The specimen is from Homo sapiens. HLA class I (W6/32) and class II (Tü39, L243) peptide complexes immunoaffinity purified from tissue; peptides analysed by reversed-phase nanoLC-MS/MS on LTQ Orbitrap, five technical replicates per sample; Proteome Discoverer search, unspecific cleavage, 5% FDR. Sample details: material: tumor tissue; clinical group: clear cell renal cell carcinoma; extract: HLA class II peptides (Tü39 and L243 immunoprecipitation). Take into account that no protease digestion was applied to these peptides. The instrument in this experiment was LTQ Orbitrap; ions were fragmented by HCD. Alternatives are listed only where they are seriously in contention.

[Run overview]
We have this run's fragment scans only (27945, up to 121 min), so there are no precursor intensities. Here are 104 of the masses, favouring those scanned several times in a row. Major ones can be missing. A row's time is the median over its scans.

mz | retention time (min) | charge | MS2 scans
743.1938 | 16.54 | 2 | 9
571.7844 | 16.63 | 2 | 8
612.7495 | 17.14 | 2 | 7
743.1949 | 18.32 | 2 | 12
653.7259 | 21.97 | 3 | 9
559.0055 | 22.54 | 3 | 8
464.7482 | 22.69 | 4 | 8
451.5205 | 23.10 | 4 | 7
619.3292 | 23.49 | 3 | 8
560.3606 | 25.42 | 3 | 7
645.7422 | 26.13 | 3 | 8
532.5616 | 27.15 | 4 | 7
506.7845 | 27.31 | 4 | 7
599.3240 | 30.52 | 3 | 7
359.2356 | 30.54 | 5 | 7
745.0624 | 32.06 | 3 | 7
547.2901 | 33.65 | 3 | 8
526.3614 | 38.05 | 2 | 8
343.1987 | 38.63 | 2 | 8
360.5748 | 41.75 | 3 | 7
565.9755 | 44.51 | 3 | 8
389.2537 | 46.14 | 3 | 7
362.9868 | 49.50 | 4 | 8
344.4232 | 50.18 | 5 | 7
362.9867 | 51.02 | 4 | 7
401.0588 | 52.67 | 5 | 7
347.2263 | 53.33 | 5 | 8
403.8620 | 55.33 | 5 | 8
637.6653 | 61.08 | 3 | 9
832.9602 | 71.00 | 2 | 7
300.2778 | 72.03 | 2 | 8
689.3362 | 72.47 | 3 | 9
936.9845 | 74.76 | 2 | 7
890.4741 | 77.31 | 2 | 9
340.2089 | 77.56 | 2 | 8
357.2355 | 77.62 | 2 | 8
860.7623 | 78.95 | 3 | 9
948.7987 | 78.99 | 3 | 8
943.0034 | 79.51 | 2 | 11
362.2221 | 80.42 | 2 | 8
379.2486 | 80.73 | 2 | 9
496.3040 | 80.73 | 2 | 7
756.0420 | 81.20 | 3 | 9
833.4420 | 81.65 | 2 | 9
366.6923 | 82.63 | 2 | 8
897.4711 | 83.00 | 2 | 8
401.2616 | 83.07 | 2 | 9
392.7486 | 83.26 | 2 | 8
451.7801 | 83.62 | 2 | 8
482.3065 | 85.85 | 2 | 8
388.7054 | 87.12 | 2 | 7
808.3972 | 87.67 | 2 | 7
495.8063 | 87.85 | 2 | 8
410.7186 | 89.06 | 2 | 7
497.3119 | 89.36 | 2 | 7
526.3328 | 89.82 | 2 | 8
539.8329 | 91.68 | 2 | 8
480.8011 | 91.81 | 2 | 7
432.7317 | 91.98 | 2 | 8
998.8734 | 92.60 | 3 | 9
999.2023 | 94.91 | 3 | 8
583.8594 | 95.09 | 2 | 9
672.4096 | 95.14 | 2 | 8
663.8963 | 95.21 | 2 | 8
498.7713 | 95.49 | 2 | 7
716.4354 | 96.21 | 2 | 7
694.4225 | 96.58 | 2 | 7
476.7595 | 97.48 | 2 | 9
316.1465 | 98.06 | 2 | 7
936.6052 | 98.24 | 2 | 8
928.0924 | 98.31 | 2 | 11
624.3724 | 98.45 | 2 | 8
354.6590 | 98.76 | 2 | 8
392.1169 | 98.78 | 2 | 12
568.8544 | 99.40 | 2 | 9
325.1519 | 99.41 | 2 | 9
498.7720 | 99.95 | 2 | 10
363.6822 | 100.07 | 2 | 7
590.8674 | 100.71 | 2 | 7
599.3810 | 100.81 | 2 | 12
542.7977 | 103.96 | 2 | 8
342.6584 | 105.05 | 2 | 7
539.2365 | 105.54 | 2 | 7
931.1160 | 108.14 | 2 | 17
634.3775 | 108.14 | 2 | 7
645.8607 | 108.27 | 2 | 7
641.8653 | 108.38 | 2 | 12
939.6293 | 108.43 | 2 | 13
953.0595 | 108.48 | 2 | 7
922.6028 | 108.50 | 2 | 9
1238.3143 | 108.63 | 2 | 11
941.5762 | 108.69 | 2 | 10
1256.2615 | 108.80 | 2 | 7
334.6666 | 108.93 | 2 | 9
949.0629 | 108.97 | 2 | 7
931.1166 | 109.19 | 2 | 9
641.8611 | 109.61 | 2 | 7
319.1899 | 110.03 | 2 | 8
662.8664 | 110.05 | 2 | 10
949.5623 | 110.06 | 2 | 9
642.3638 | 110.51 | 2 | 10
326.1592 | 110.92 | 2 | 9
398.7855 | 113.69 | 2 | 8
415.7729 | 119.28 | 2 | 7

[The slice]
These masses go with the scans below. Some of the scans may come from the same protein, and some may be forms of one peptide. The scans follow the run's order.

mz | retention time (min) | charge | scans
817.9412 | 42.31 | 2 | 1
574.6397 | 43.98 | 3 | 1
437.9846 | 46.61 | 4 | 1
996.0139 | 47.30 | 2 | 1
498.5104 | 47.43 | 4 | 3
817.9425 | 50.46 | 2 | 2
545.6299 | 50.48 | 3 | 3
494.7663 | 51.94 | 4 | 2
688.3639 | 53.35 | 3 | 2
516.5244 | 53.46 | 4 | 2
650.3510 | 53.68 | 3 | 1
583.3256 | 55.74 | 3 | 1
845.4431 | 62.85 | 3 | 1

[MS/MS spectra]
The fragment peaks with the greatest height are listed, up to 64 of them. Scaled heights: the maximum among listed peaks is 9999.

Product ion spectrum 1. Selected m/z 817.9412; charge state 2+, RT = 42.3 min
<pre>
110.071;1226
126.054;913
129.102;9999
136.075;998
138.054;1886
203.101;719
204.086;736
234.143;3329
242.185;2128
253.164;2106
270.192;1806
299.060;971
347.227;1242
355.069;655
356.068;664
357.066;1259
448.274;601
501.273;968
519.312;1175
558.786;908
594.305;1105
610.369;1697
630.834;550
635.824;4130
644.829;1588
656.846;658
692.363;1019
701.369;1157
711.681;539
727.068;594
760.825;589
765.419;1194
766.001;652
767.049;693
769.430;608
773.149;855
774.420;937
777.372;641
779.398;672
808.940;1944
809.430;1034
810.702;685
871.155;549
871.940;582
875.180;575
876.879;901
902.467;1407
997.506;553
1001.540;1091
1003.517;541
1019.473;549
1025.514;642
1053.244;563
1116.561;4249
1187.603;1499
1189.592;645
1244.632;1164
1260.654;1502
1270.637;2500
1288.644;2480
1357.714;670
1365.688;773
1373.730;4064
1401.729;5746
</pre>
Fragment annotation: 234.143 [y2+ +KS], 347.227 [y3+ +L], 448.274 [y4+ +T], 519.312 [y5+ +A], 1025.514 [y9+], 1365.688 [y12+ +PKD], 270.192 [b2+ +LR], 610.369 [b5+ +PKD], 902.467 [b7+ +YE], 1001.540 [b8+ +V], 501.273 [b8++], 1116.561 [b9+ +D], 558.786 [b9++], 1187.603 [b10+ +A], 594.305 [b10++], 1288.644 [b11+ +T], 644.829 [b11++], 1401.729 [b12+ +L], 701.369 [b12++], 765.419 [b13++ +K], 253.164 [b2-NH3+], 1270.637 [b11-H2O+], 635.824 [b11-H2O++], 692.363 [b12-H2O++], 1260.654 [a11+], 1373.730 [a12+], 808.940 [prec-H2O++], 809.430 [prec-NH3++], 242.185 [internal LK], 136.075 [Imm-Y]
Top hit: LRPKDYEVDATLKS (confidence 0.99)
Protein: Collagen alpha-2(I) chain (COL1A2, P08123)

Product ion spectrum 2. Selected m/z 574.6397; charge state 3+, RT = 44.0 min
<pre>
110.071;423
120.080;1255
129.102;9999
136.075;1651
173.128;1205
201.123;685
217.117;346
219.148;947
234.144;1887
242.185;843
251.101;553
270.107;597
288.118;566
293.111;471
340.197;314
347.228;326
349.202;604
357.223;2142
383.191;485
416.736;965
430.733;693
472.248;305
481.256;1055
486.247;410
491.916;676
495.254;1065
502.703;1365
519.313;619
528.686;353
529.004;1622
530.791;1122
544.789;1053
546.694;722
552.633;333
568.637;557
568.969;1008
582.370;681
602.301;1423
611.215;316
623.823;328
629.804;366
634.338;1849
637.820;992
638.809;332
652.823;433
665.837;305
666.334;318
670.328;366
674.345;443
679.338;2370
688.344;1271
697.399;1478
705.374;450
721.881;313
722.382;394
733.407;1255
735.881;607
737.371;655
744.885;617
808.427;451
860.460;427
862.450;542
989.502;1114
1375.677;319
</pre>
Compared with scan 1, this peptide measures about 87.03 Da heavier. Shared peaks include scan 1's y2+, y3+ and y5+. Shifted by that mass, divided by the ion's charge: scan 1's b2+ to 357.223 (b3+ here), b5+ to 697.399 (b6+ here), b7+ to 989.502 (b8+ here), b8++ to 544.789 (b9++ here), b9++ to 602.301 (b10++ here).
Fragment annotation: 234.144 [y2+ +KS], 347.228 [y3+ +L], 519.313 [y5+ +AT], 634.338 [y6+ +D], 733.407 [y7+ +V], 862.450 [y8+ +E], 201.123 [b2+ +SL], 357.223 [b3+ +R], 582.370 [b5+ +PK], 697.399 [b6+ +D], 349.202 [b6++], 860.460 [b7+ +Y], 430.733 [b7++], 989.502 [b8+ +E], 495.254 [b8++], 544.789 [b9++ +V], 602.301 [b10++ +D], 637.820 [b11++ +A], 1375.677 [b12+ +T], 688.344 [b12++], 744.885 [b13++ +L], 217.117 [y2-NH3+], 674.345 [y12-H2O++], 340.197 [b3-NH3+], 486.247 [b8-H2O++], 679.338 [b12-H2O++], 735.881 [b13-H2O++], 173.128 [a2+], 568.637 [prec-H2O+++], 568.969 [prec-NH3+++], 242.185 [internal LK], 270.107 [internal DAT-H2O], 288.118 [internal DAT], 293.111 [internal YE], 136.075 [Imm-Y]
Top hit: SLRPKDYEVDATLKS (confidence 0.99)
Protein: Collagen alpha-2(I) chain (COL1A2, P08123)

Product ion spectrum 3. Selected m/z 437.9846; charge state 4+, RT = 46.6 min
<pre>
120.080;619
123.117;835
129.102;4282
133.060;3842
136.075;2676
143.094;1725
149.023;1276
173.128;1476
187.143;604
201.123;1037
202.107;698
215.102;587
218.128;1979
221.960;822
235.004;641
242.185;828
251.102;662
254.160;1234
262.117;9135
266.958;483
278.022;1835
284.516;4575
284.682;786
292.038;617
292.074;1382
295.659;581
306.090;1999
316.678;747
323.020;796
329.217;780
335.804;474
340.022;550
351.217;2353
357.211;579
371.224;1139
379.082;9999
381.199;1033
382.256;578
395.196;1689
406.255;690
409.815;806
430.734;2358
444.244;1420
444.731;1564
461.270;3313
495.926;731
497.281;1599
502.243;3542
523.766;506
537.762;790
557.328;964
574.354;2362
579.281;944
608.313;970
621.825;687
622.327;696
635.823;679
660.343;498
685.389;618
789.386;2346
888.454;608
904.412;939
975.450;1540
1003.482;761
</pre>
Fragment annotation: 133.060 [y1+ +N], 461.270 [y4+ +KSL], 574.354 [y5+ +L], 254.160 [b2+ +RP], 382.256 [b3+ +K], 497.281 [b4+ +D], 660.343 [b5+ +Y], 789.386 [b6+ +E], 395.196 [b6++], 888.454 [b7+ +V], 444.731 [b7++], 1003.482 [b8+ +D], 502.243 [b8++], 537.762 [b9++ +A], 444.244 [y4-NH3+], 557.328 [y5-NH3+], 579.281 [b10-H2O++], 635.823 [b11-H2O++], 329.217 [internal LKS], 136.075 [Imm-Y]
Top hit: RPKDYEVDATLKSLN (confidence 0.99)
Protein: Collagen alpha-2(I) chain (COL1A2, P08123)

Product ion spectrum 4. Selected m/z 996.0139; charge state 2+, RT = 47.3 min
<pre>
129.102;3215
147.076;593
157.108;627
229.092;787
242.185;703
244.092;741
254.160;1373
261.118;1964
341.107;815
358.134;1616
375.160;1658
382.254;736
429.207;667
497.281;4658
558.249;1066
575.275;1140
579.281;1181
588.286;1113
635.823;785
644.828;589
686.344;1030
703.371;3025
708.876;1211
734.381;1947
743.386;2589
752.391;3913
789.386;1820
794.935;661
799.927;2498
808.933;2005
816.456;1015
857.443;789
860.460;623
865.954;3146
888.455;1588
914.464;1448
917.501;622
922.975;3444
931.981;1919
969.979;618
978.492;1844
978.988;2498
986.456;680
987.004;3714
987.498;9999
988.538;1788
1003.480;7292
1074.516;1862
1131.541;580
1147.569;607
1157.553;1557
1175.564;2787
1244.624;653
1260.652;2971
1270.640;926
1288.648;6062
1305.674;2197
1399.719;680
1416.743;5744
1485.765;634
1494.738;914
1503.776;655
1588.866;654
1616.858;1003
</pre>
Relative to scan 3, the neutral mass is about 242.10 Da heavier. Recurring here: that scan's b2+, b3+, b4+, b6+, b7+ and b8+. Shifted by that mass: that scan's y1+ to 375.160 (y3+ here), y4+ to 703.371 (y6+ here), y5+ to 816.456 (y7+ here).
Fragment annotation: 147.076 [y1+ +Q], 261.118 [y2+ +N], 375.160 [y3+ +N], 575.275 [y5+ +SL], 703.371 [y6+ +K], 816.456 [y7+ +L], 917.501 [y8+ +T], 988.538 [y9+ +A], 1494.738 [y13+], 254.160 [b2+ +RP], 382.254 [b3+ +K], 497.281 [b4+ +D], 789.386 [b6+ +YE], 888.455 [b7+ +V], 1003.480 [b8+ +D], 1074.516 [b9+ +A], 1175.564 [b10+ +T], 588.286 [b10++], 1288.648 [b11+ +L], 644.828 [b11++], 1416.743 [b12+ +K], 708.876 [b12++], 1503.776 [b13+ +S], 752.391 [b13++], 1616.858 [b14+ +L], 808.933 [b14++], 865.954 [b15++ +N], 922.975 [b16++ +N], 244.092 [y2-NH3+], 358.134 [y3-NH3+], 558.249 [y5-NH3+], 686.344 [y6-NH3+], 986.456 [b8-NH3+], 1157.553 [b10-H2O+], 579.281 [b10-H2O++], 1270.640 [b11-H2O+], 635.823 [b11-H2O++], 1399.719 [b12-NH3+], 1485.765 [b13-H2O+], 743.386 [b13-H2O++], 799.927 [b14-H2O++], 857.443 [b15-NH3++], 914.464 [b16-NH3++], 860.460 [a7+], 1147.569 [a10+], 1260.652 [a11+], 1588.866 [a14+], 987.004 [prec-H2O++], 987.498 [prec-NH3++], 229.092 [internal NN], 242.185 [internal LK], 429.207 [internal SLNN]
Top hit: RPKDYEVDATLKSLNNQ (confidence 0.99)
Protein: Collagen alpha-2(I) chain (COL1A2, P08123)

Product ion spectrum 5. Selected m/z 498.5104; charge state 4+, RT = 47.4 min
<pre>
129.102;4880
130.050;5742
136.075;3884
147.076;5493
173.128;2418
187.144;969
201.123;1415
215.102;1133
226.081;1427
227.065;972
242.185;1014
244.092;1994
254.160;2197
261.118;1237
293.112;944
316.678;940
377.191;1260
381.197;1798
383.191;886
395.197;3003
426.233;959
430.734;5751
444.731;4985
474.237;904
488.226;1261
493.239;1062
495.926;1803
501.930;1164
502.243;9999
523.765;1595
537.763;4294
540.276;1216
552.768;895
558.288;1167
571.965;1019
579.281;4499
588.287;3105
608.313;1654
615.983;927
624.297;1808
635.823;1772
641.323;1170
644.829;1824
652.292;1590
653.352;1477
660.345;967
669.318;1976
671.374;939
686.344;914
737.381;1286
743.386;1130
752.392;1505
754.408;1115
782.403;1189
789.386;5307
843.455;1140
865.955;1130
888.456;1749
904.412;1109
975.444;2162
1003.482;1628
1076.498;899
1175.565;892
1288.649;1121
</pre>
The same neutral mass as scan 4, at another charge and at about the same time. Shared peaks include scan 4's b10+, b10++, b11+, b11++, b13++, b15++, y1+ and y2+.
Fragment annotation: 147.076 [y1+ +Q], 261.118 [y2+ +N], 254.160 [b2+ +RP], 660.345 [b5+ +KDY], 789.386 [b6+ +E], 395.197 [b6++], 888.456 [b7+ +V], 444.731 [b7++], 1003.482 [b8+ +D], 502.243 [b8++], 537.763 [b9++ +A], 1175.565 [b10+ +T], 588.287 [b10++], 1288.649 [b11+ +L], 644.829 [b11++], 752.392 [b13++ +KS], 501.930 [b13+++], 865.955 [b15++ +LN], 130.050 [y1-NH3+], 244.092 [y2-NH3+], 686.344 [y6-NH3+], 493.239 [b8-H2O++], 579.281 [b10-H2O++], 635.823 [b11-H2O++], 743.386 [b13-H2O++], 173.128 [internal SL-CO], 201.123 [internal SL], 215.102 [internal VD], 242.185 [internal LK], 293.112 [internal YE], 136.075 [Imm-Y]
Top hit: RPKDYEVDATLKSLNNQ (confidence 0.99)
Protein: Collagen alpha-2(I) chain (COL1A2, P08123)

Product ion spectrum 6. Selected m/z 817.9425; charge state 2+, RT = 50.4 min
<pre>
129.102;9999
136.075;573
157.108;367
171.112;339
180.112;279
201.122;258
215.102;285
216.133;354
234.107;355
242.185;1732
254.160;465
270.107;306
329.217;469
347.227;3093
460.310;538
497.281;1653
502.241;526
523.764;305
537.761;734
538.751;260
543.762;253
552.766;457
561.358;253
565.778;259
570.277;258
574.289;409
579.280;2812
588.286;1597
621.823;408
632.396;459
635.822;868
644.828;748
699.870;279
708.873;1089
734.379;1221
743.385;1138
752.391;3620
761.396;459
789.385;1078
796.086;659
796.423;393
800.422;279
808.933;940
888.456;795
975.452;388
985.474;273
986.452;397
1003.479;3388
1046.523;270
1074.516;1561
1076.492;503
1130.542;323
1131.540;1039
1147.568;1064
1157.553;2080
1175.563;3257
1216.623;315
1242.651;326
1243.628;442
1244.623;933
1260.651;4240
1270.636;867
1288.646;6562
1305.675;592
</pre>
Against scan 3, the neutral mass is about 114.04 Da lighter. Recurring here: that scan's b2+, b4+, b6+, b7+, b8+, b8++ and b9++. Moved by the same mass: scan 3's y4+ to 347.227 (y3+ here), y5+ to 460.310 (y4+ here).
Fragment annotation: 347.227 [y3+ +KSL], 460.310 [y4+ +L], 561.358 [y5+ +T], 632.396 [y6+ +A], 254.160 [b2+ +RP], 497.281 [b4+ +KD], 789.385 [b6+ +YE], 888.456 [b7+ +V], 1003.479 [b8+ +D], 502.241 [b8++], 1074.516 [b9+ +A], 537.761 [b9++], 1175.563 [b10+ +T], 588.286 [b10++], 1288.646 [b11+ +L], 644.828 [b11++], 708.873 [b12++ +K], 752.391 [b13++ +S], 201.122 [y2-H2O+], 329.217 [y3-H2O+], 985.474 [b8-H2O+], 986.452 [b8-NH3+], 1157.553 [b10-H2O+], 579.280 [b10-H2O++], 1270.636 [b11-H2O+], 635.822 [b11-H2O++], 699.870 [b12-H2O++], 743.385 [b13-H2O++], 761.396 [a6+], 1046.523 [a9+], 1147.568 [a10+], 1260.651 [a11+], 808.933 [prec-H2O++], 215.102 [internal VD], 216.133 [internal KS], 242.185 [internal LK], 136.075 [Imm-Y]
Top hit: RPKDYEVDATLKSL (confidence 0.99)
Protein: Collagen alpha-2(I) chain (COL1A2, P08123)

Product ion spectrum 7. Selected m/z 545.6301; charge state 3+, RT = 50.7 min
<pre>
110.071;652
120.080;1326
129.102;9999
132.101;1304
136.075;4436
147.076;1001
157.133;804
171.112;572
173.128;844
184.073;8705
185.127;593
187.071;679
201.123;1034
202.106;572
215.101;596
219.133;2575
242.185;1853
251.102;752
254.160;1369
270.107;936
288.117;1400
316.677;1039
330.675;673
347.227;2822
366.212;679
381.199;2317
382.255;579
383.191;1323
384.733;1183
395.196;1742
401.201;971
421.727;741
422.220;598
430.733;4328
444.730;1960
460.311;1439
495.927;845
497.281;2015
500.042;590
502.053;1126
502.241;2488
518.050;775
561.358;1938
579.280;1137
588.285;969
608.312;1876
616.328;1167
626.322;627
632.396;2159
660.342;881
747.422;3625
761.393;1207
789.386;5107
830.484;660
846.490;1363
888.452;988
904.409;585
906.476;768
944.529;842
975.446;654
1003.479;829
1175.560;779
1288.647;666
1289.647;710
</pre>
The same neutral mass as scan 6, in a different charge state and at about the same time. The peaks in common include that scan's b8++, b10+, b10++, b11+, y3+, y4+, y5+ and y6+.
Fragment annotation: 132.101 [y1+ +L], 219.133 [y2+ +S], 347.227 [y3+ +K], 460.311 [y4+ +L], 561.358 [y5+ +T], 632.396 [y6+ +A], 747.422 [y7+ +D], 846.490 [y8+ +V], 254.160 [b2+ +RP], 382.255 [b3+ +K], 497.281 [b4+ +D], 660.342 [b5+ +Y], 330.675 [b5++], 789.386 [b6+ +E], 395.196 [b6++], 888.452 [b7+ +V], 444.730 [b7++], 1003.479 [b8+ +D], 502.241 [b8++], 1175.560 [b10+ +AT], 588.285 [b10++], 1288.647 [b11+ +L], 201.123 [y2-H2O+], 579.280 [b10-H2O++], 761.393 [a6+], 187.071 [internal DA], 215.101 [internal VD], 242.185 [internal LK], 270.107 [internal DAT-H2O], 288.117 [internal DAT], 401.201 [internal DATL], 136.075 [Imm-Y], 1289.647 [b11+ isotope]
Top hit: RPKDYEVDATLKSL (confidence 0.99)
Protein: Collagen alpha-2(I) chain (COL1A2, P08123)

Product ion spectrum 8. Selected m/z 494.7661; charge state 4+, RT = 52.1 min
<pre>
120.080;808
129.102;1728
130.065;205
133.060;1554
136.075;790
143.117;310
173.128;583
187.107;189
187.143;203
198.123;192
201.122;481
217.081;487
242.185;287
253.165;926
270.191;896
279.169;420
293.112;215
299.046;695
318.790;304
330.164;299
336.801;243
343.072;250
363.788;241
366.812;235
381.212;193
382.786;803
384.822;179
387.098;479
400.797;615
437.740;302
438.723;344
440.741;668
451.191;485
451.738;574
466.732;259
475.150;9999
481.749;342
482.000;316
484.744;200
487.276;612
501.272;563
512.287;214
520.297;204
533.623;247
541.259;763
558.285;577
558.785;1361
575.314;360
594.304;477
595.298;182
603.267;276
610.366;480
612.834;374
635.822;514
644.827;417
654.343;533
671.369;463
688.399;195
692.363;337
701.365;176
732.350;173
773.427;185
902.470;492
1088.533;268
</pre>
Relative to scan 1, the neutral mass is about 341.17 Da heavier. The peaks in common include scan 1's b2+, b5+, b7+, b8++, b9++, b10++, b11++ and b12++. Shifted by that mass: scan 1's y2+ to 575.314 (y5+ here), y3+ to 688.399 (y6+ here).
Fragment annotation: 133.060 [y1+ +N], 575.314 [y5+], 688.399 [y6+ +L], 270.191 [b2+ +LR], 610.366 [b5+ +PKD], 773.427 [b6+ +Y], 902.470 [b7+ +E], 451.738 [b7++], 501.272 [b8++ +V], 558.785 [b9++ +D], 594.304 [b10++ +A], 644.827 [b11++ +T], 701.365 [b12++ +L], 558.285 [y5-NH3+], 671.369 [y6-NH3+], 732.350 [y13-H2O++], 253.165 [b2-NH3+], 635.822 [b11-H2O++], 692.363 [b12-H2O++], 136.075 [Imm-Y]
Top hit: LRPKDYEVDATLKSLNN (confidence 0.99)
Protein: Collagen alpha-2(I) chain (COL1A2, P08123)

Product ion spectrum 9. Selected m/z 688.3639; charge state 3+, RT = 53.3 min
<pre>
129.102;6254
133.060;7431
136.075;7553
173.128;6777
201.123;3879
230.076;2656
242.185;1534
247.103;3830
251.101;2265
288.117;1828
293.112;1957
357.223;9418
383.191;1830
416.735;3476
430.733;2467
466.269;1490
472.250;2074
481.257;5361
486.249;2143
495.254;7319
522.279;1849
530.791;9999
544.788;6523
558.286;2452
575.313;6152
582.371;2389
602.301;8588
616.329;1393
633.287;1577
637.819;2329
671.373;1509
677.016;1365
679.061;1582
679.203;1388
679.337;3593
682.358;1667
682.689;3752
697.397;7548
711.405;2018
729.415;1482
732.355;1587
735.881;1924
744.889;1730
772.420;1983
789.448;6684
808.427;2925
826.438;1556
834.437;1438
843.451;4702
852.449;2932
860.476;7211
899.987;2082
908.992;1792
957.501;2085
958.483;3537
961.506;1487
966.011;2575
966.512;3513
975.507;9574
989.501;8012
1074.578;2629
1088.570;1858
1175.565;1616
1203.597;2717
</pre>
Against scan 8, this peptide measures about 87.03 Da heavier. Shared peaks include scan 8's y1+ and y5+. Moved by the same mass, divided by the ion's charge: that scan's b2+ to 357.223 (b3+ here), b5+ to 697.397 (b6+ here), b7+ to 989.501 (b8+ here), b7++ to 495.254 (b8++ here), b8++ to 544.788 (b9++ here).
Fragment annotation: 133.060 [y1+ +N], 247.103 [y2+ +N], 575.313 [y5+ +KSL], 789.448 [y7+ +TL], 975.507 [y9+ +DA], 1074.578 [y10+ +V], 201.123 [b2+ +SL], 357.223 [b3+ +R], 582.371 [b5+ +PK], 697.397 [b6+ +D], 430.733 [b7++ +Y], 989.501 [b8+ +E], 495.254 [b8++], 1088.570 [b9+ +V], 544.788 [b9++], 1203.597 [b10+ +D], 602.301 [b10++], 637.819 [b11++ +A], 744.889 [b13++ +TL], 852.449 [b15++ +KS], 908.992 [b16++ +L], 966.011 [b17++ +N], 230.076 [y2-NH3+], 558.286 [y5-NH3+], 671.373 [y6-NH3+], 772.420 [y7-NH3+], 957.501 [y9-H2O+], 958.483 [y9-NH3+], 732.355 [y13-H2O++], 486.249 [b8-H2O++], 679.337 [b12-H2O++], 735.881 [b13-H2O++], 899.987 [b16-H2O++], 173.128 [a2+], 961.506 [a8+], 682.358 [prec-H2O+++], 682.689 [prec-NH3+++], 242.185 [internal LK], 288.117 [internal DAT], 293.112 [internal YE], 633.287 [internal PKDYE], 136.075 [Imm-Y], 966.512 [b17++ isotope]
Top hit: SLRPKDYEVDATLKSLNN (confidence 0.99)
Protein: Collagen alpha-2(I) chain (COL1A2, P08123)

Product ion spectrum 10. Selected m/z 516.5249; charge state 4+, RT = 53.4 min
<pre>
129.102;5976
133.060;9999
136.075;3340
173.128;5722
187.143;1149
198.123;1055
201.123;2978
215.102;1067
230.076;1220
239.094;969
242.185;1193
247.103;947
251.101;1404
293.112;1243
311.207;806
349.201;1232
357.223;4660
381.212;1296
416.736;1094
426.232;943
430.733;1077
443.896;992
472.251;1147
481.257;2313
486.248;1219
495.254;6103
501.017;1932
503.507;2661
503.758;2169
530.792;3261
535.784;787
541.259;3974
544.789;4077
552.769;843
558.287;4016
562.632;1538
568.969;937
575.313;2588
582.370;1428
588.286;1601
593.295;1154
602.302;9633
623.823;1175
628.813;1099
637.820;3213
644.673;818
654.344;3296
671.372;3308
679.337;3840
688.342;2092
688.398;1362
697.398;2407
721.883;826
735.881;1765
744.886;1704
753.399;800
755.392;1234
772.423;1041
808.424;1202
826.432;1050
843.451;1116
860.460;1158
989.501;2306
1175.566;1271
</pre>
The same neutral mass as scan 9, in a different charge state and at about the same time. Recurring here: that scan's b8++, b9++, b10++, b11++, b13++, y1+, y2+ and y5+.
Fragment annotation: 133.060 [y1+ +N], 247.103 [y2+ +N], 575.313 [y5+ +KSL], 688.398 [y6+ +L], 201.123 [b2+ +SL], 357.223 [b3+ +R], 582.370 [b5+ +PK], 697.398 [b6+ +D], 349.201 [b6++], 860.460 [b7+ +Y], 430.733 [b7++], 989.501 [b8+ +E], 495.254 [b8++], 544.789 [b9++ +V], 602.302 [b10++ +D], 637.820 [b11++ +A], 688.342 [b12++ +T], 744.886 [b13++ +L], 230.076 [y2-NH3+], 558.287 [y5-NH3+], 671.372 [y6-NH3+], 772.423 [y7-NH3+], 486.248 [b8-H2O++], 535.784 [b9-H2O++], 593.295 [b10-H2O++], 628.813 [b11-H2O++], 679.337 [b12-H2O++], 735.881 [b13-H2O++], 173.128 [a2+], 215.102 [internal VD], 242.185 [internal LK], 293.112 [internal YE], 136.075 [Imm-Y]
Top hit: SLRPKDYEVDATLKSLNN (confidence 0.99)
Protein: Collagen alpha-2(I) chain (COL1A2, P08123)

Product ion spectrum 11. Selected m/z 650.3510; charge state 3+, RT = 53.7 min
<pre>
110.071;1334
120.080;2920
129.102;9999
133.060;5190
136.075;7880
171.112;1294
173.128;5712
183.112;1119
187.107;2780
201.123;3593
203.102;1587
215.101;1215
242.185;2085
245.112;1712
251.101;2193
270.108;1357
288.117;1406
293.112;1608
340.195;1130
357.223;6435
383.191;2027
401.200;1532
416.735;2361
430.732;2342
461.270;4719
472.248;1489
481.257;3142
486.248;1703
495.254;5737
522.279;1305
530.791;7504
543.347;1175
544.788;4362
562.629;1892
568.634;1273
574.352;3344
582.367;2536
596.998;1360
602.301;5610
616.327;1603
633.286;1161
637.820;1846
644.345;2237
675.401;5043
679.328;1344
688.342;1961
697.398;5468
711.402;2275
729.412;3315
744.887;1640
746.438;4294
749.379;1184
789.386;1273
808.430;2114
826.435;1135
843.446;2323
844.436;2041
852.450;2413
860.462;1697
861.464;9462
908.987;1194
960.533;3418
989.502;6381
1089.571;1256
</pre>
Compared with scan 9, the neutral mass is about 114.04 Da lighter. The peaks in common include scan 9's b8++, b9++, b10++, b11++, b13++, b15++, b16++ and y1+. Shifted by that mass: scan 9's y5+ to 461.270 (y4+ here), y7+ to 675.401 (y6+ here), y9+ to 861.464 (y8+ here), y10+ to 960.533 (y9+ here).
Fragment annotation: 133.060 [y1+ +N], 461.270 [y4+ +KSL], 574.352 [y5+ +L], 675.401 [y6+ +T], 746.438 [y7+ +A], 861.464 [y8+ +D], 960.533 [y9+ +V], 1089.571 [y10+ +E], 201.123 [b2+ +SL], 357.223 [b3+ +R], 582.367 [b5+ +PK], 697.398 [b6+ +D], 860.462 [b7+ +Y], 430.732 [b7++], 989.502 [b8+ +E], 495.254 [b8++], 544.788 [b9++ +V], 602.301 [b10++ +D], 637.820 [b11++ +A], 688.342 [b12++ +T], 744.887 [b13++ +L], 852.450 [b15++ +KS], 908.987 [b16++ +L], 729.412 [y7-NH3+], 844.436 [y8-NH3+], 183.112 [b2-H2O+], 340.195 [b3-NH3+], 486.248 [b8-H2O++], 173.128 [a2+], 644.345 [prec-H2O+++], 187.107 [internal VD-CO], 215.101 [internal VD], 242.185 [internal LK], 270.108 [internal DAT-H2O], 288.117 [internal DAT], 293.112 [internal YE], 401.200 [internal DATL], 633.286 [internal PKDYE], 136.075 [Imm-Y]
Top hit: SLRPKDYEVDATLKSLN (confidence 0.99)
Protein: Collagen alpha-2(I) chain (COL1A2, P08123)

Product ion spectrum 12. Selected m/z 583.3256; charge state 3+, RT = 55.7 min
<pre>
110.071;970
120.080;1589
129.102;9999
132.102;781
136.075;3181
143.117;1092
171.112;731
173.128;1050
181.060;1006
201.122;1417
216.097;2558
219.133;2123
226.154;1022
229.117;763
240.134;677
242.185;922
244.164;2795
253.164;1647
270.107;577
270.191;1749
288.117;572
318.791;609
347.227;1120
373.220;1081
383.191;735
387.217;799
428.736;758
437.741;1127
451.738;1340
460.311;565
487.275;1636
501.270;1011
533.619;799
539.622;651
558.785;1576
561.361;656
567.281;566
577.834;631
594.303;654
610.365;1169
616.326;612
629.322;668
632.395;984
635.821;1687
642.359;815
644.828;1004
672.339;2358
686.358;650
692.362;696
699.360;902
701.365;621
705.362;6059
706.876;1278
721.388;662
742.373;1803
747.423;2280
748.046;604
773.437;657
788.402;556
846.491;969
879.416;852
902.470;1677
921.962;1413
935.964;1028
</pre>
Against scan 6, the neutral mass is about 113.08 Da heavier. Recurring here: that scan's y3+, y4+, y5+ and y6+. Moved by the same mass, divided by the ion's charge: scan 6's b4+ to 610.365 (b5+ here), b6+ to 902.470 (b7+ here), b8++ to 558.785 (b9++ here), b9++ to 594.303 (b10++ here), b10++ to 644.828 (b11++ here).
Fragment annotation: 132.102 [y1+ +L], 219.133 [y2+ +S], 347.227 [y3+ +K], 460.311 [y4+ +L], 561.361 [y5+ +T], 632.395 [y6+ +A], 747.423 [y7+ +D], 846.491 [y8+ +V], 270.191 [b2+ +LR], 610.365 [b5+ +PKD], 387.217 [b6++ +Y], 902.470 [b7+ +E], 451.738 [b7++], 501.270 [b8++ +V], 558.785 [b9++ +D], 594.303 [b10++ +A], 644.828 [b11++ +T], 701.365 [b12++ +L], 201.122 [y2-H2O+], 253.164 [b2-NH3+], 635.821 [b11-H2O++], 692.362 [b12-H2O++], 270.107 [internal DAT-H2O], 288.117 [internal DAT], 136.075 [Imm-Y]
Top hit: LRPKDYEVDATLKSL (confidence 0.99)
Protein: Collagen alpha-2(I) chain (COL1A2, P08123)

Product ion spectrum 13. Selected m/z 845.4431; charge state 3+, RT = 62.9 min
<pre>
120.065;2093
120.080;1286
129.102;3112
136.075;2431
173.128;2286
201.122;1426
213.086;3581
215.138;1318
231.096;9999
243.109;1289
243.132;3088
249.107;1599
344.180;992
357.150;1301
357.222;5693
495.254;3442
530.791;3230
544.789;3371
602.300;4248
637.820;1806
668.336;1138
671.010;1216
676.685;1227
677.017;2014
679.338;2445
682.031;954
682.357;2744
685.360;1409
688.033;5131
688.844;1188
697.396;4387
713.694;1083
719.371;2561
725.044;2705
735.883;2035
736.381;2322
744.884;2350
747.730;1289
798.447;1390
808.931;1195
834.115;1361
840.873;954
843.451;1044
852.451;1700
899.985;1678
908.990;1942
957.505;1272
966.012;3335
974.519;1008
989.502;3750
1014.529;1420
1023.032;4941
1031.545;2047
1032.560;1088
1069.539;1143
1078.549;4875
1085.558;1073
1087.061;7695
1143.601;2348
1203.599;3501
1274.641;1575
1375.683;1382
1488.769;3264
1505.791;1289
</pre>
Compared with scan 10, the neutral mass is about 471.24 Da heavier. The peaks in common include that scan's b3+, b6+, b8+, b8++, b9++, b10++, b11++ and b13++.
Fragment annotation: 120.065 [y1+ +T], 249.107 [y2+ +E], 201.122 [b2+ +SL], 357.222 [b3+ +R], 697.396 [b6+ +PKD], 989.502 [b8+ +YE], 495.254 [b8++], 544.789 [b9++ +V], 1203.599 [b10+ +D], 602.300 [b10++], 1274.641 [b11+ +A], 637.820 [b11++], 1375.683 [b12+ +T], 1488.769 [b13+ +L], 744.884 [b13++], 808.931 [b14++ +K], 852.451 [b15++ +S], 908.990 [b16++ +L], 966.012 [b17++ +N], 1023.032 [b18++ +N], 1087.061 [b19++ +Q], 1143.601 [b20++ +I], 231.096 [y2-H2O+], 344.180 [y3-H2O+], 679.338 [b12-H2O++], 735.883 [b13-H2O++], 899.985 [b16-H2O++], 957.505 [b17-NH3++], 1078.549 [b19-NH3++], 173.128 [a2+], 215.138 [internal TL], 243.109 [internal NQ], 243.132 [internal IE], 357.150 [internal NNQ], 136.075 [Imm-Y], 736.381 [b13-H2O++ isotope]
Top hit: SLRPKDYEVDATLKSLNNQIET (confidence 0.99)
Protein: Collagen alpha-2(I) chain (COL1A2, P08123)

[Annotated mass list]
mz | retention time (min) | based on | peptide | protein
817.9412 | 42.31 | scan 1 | LRPKDYEVDATLKS | COL1A2
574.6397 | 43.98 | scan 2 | SLRPKDYEVDATLKS | COL1A2
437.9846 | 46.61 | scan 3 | RPKDYEVDATLKSLN | COL1A2
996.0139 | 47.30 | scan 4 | RPKDYEVDATLKSLNNQ | COL1A2
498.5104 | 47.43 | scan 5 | RPKDYEVDATLKSLNNQ | COL1A2
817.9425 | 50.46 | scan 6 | RPKDYEVDATLKSL | COL1A2
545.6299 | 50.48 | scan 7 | RPKDYEVDATLKSL | COL1A2
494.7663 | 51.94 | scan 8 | LRPKDYEVDATLKSLNN | COL1A2
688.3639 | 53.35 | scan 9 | SLRPKDYEVDATLKSLNN | COL1A2
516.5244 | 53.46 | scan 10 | SLRPKDYEVDATLKSLNN | COL1A2
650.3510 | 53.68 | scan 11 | SLRPKDYEVDATLKSLN | COL1A2
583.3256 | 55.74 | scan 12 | LRPKDYEVDATLKSL | COL1A2
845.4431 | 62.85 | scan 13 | SLRPKDYEVDATLKSLNNQIET | COL1A2

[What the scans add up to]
- Scans 1, 2, 3, 4, 5, 6, 7, 8, 9, 10, 11, 12 and 13: 10 peptides of Collagen alpha-2(I) chain (COL1A2, P08123). These scans cover residues 1127-1148 of its 1366 residues.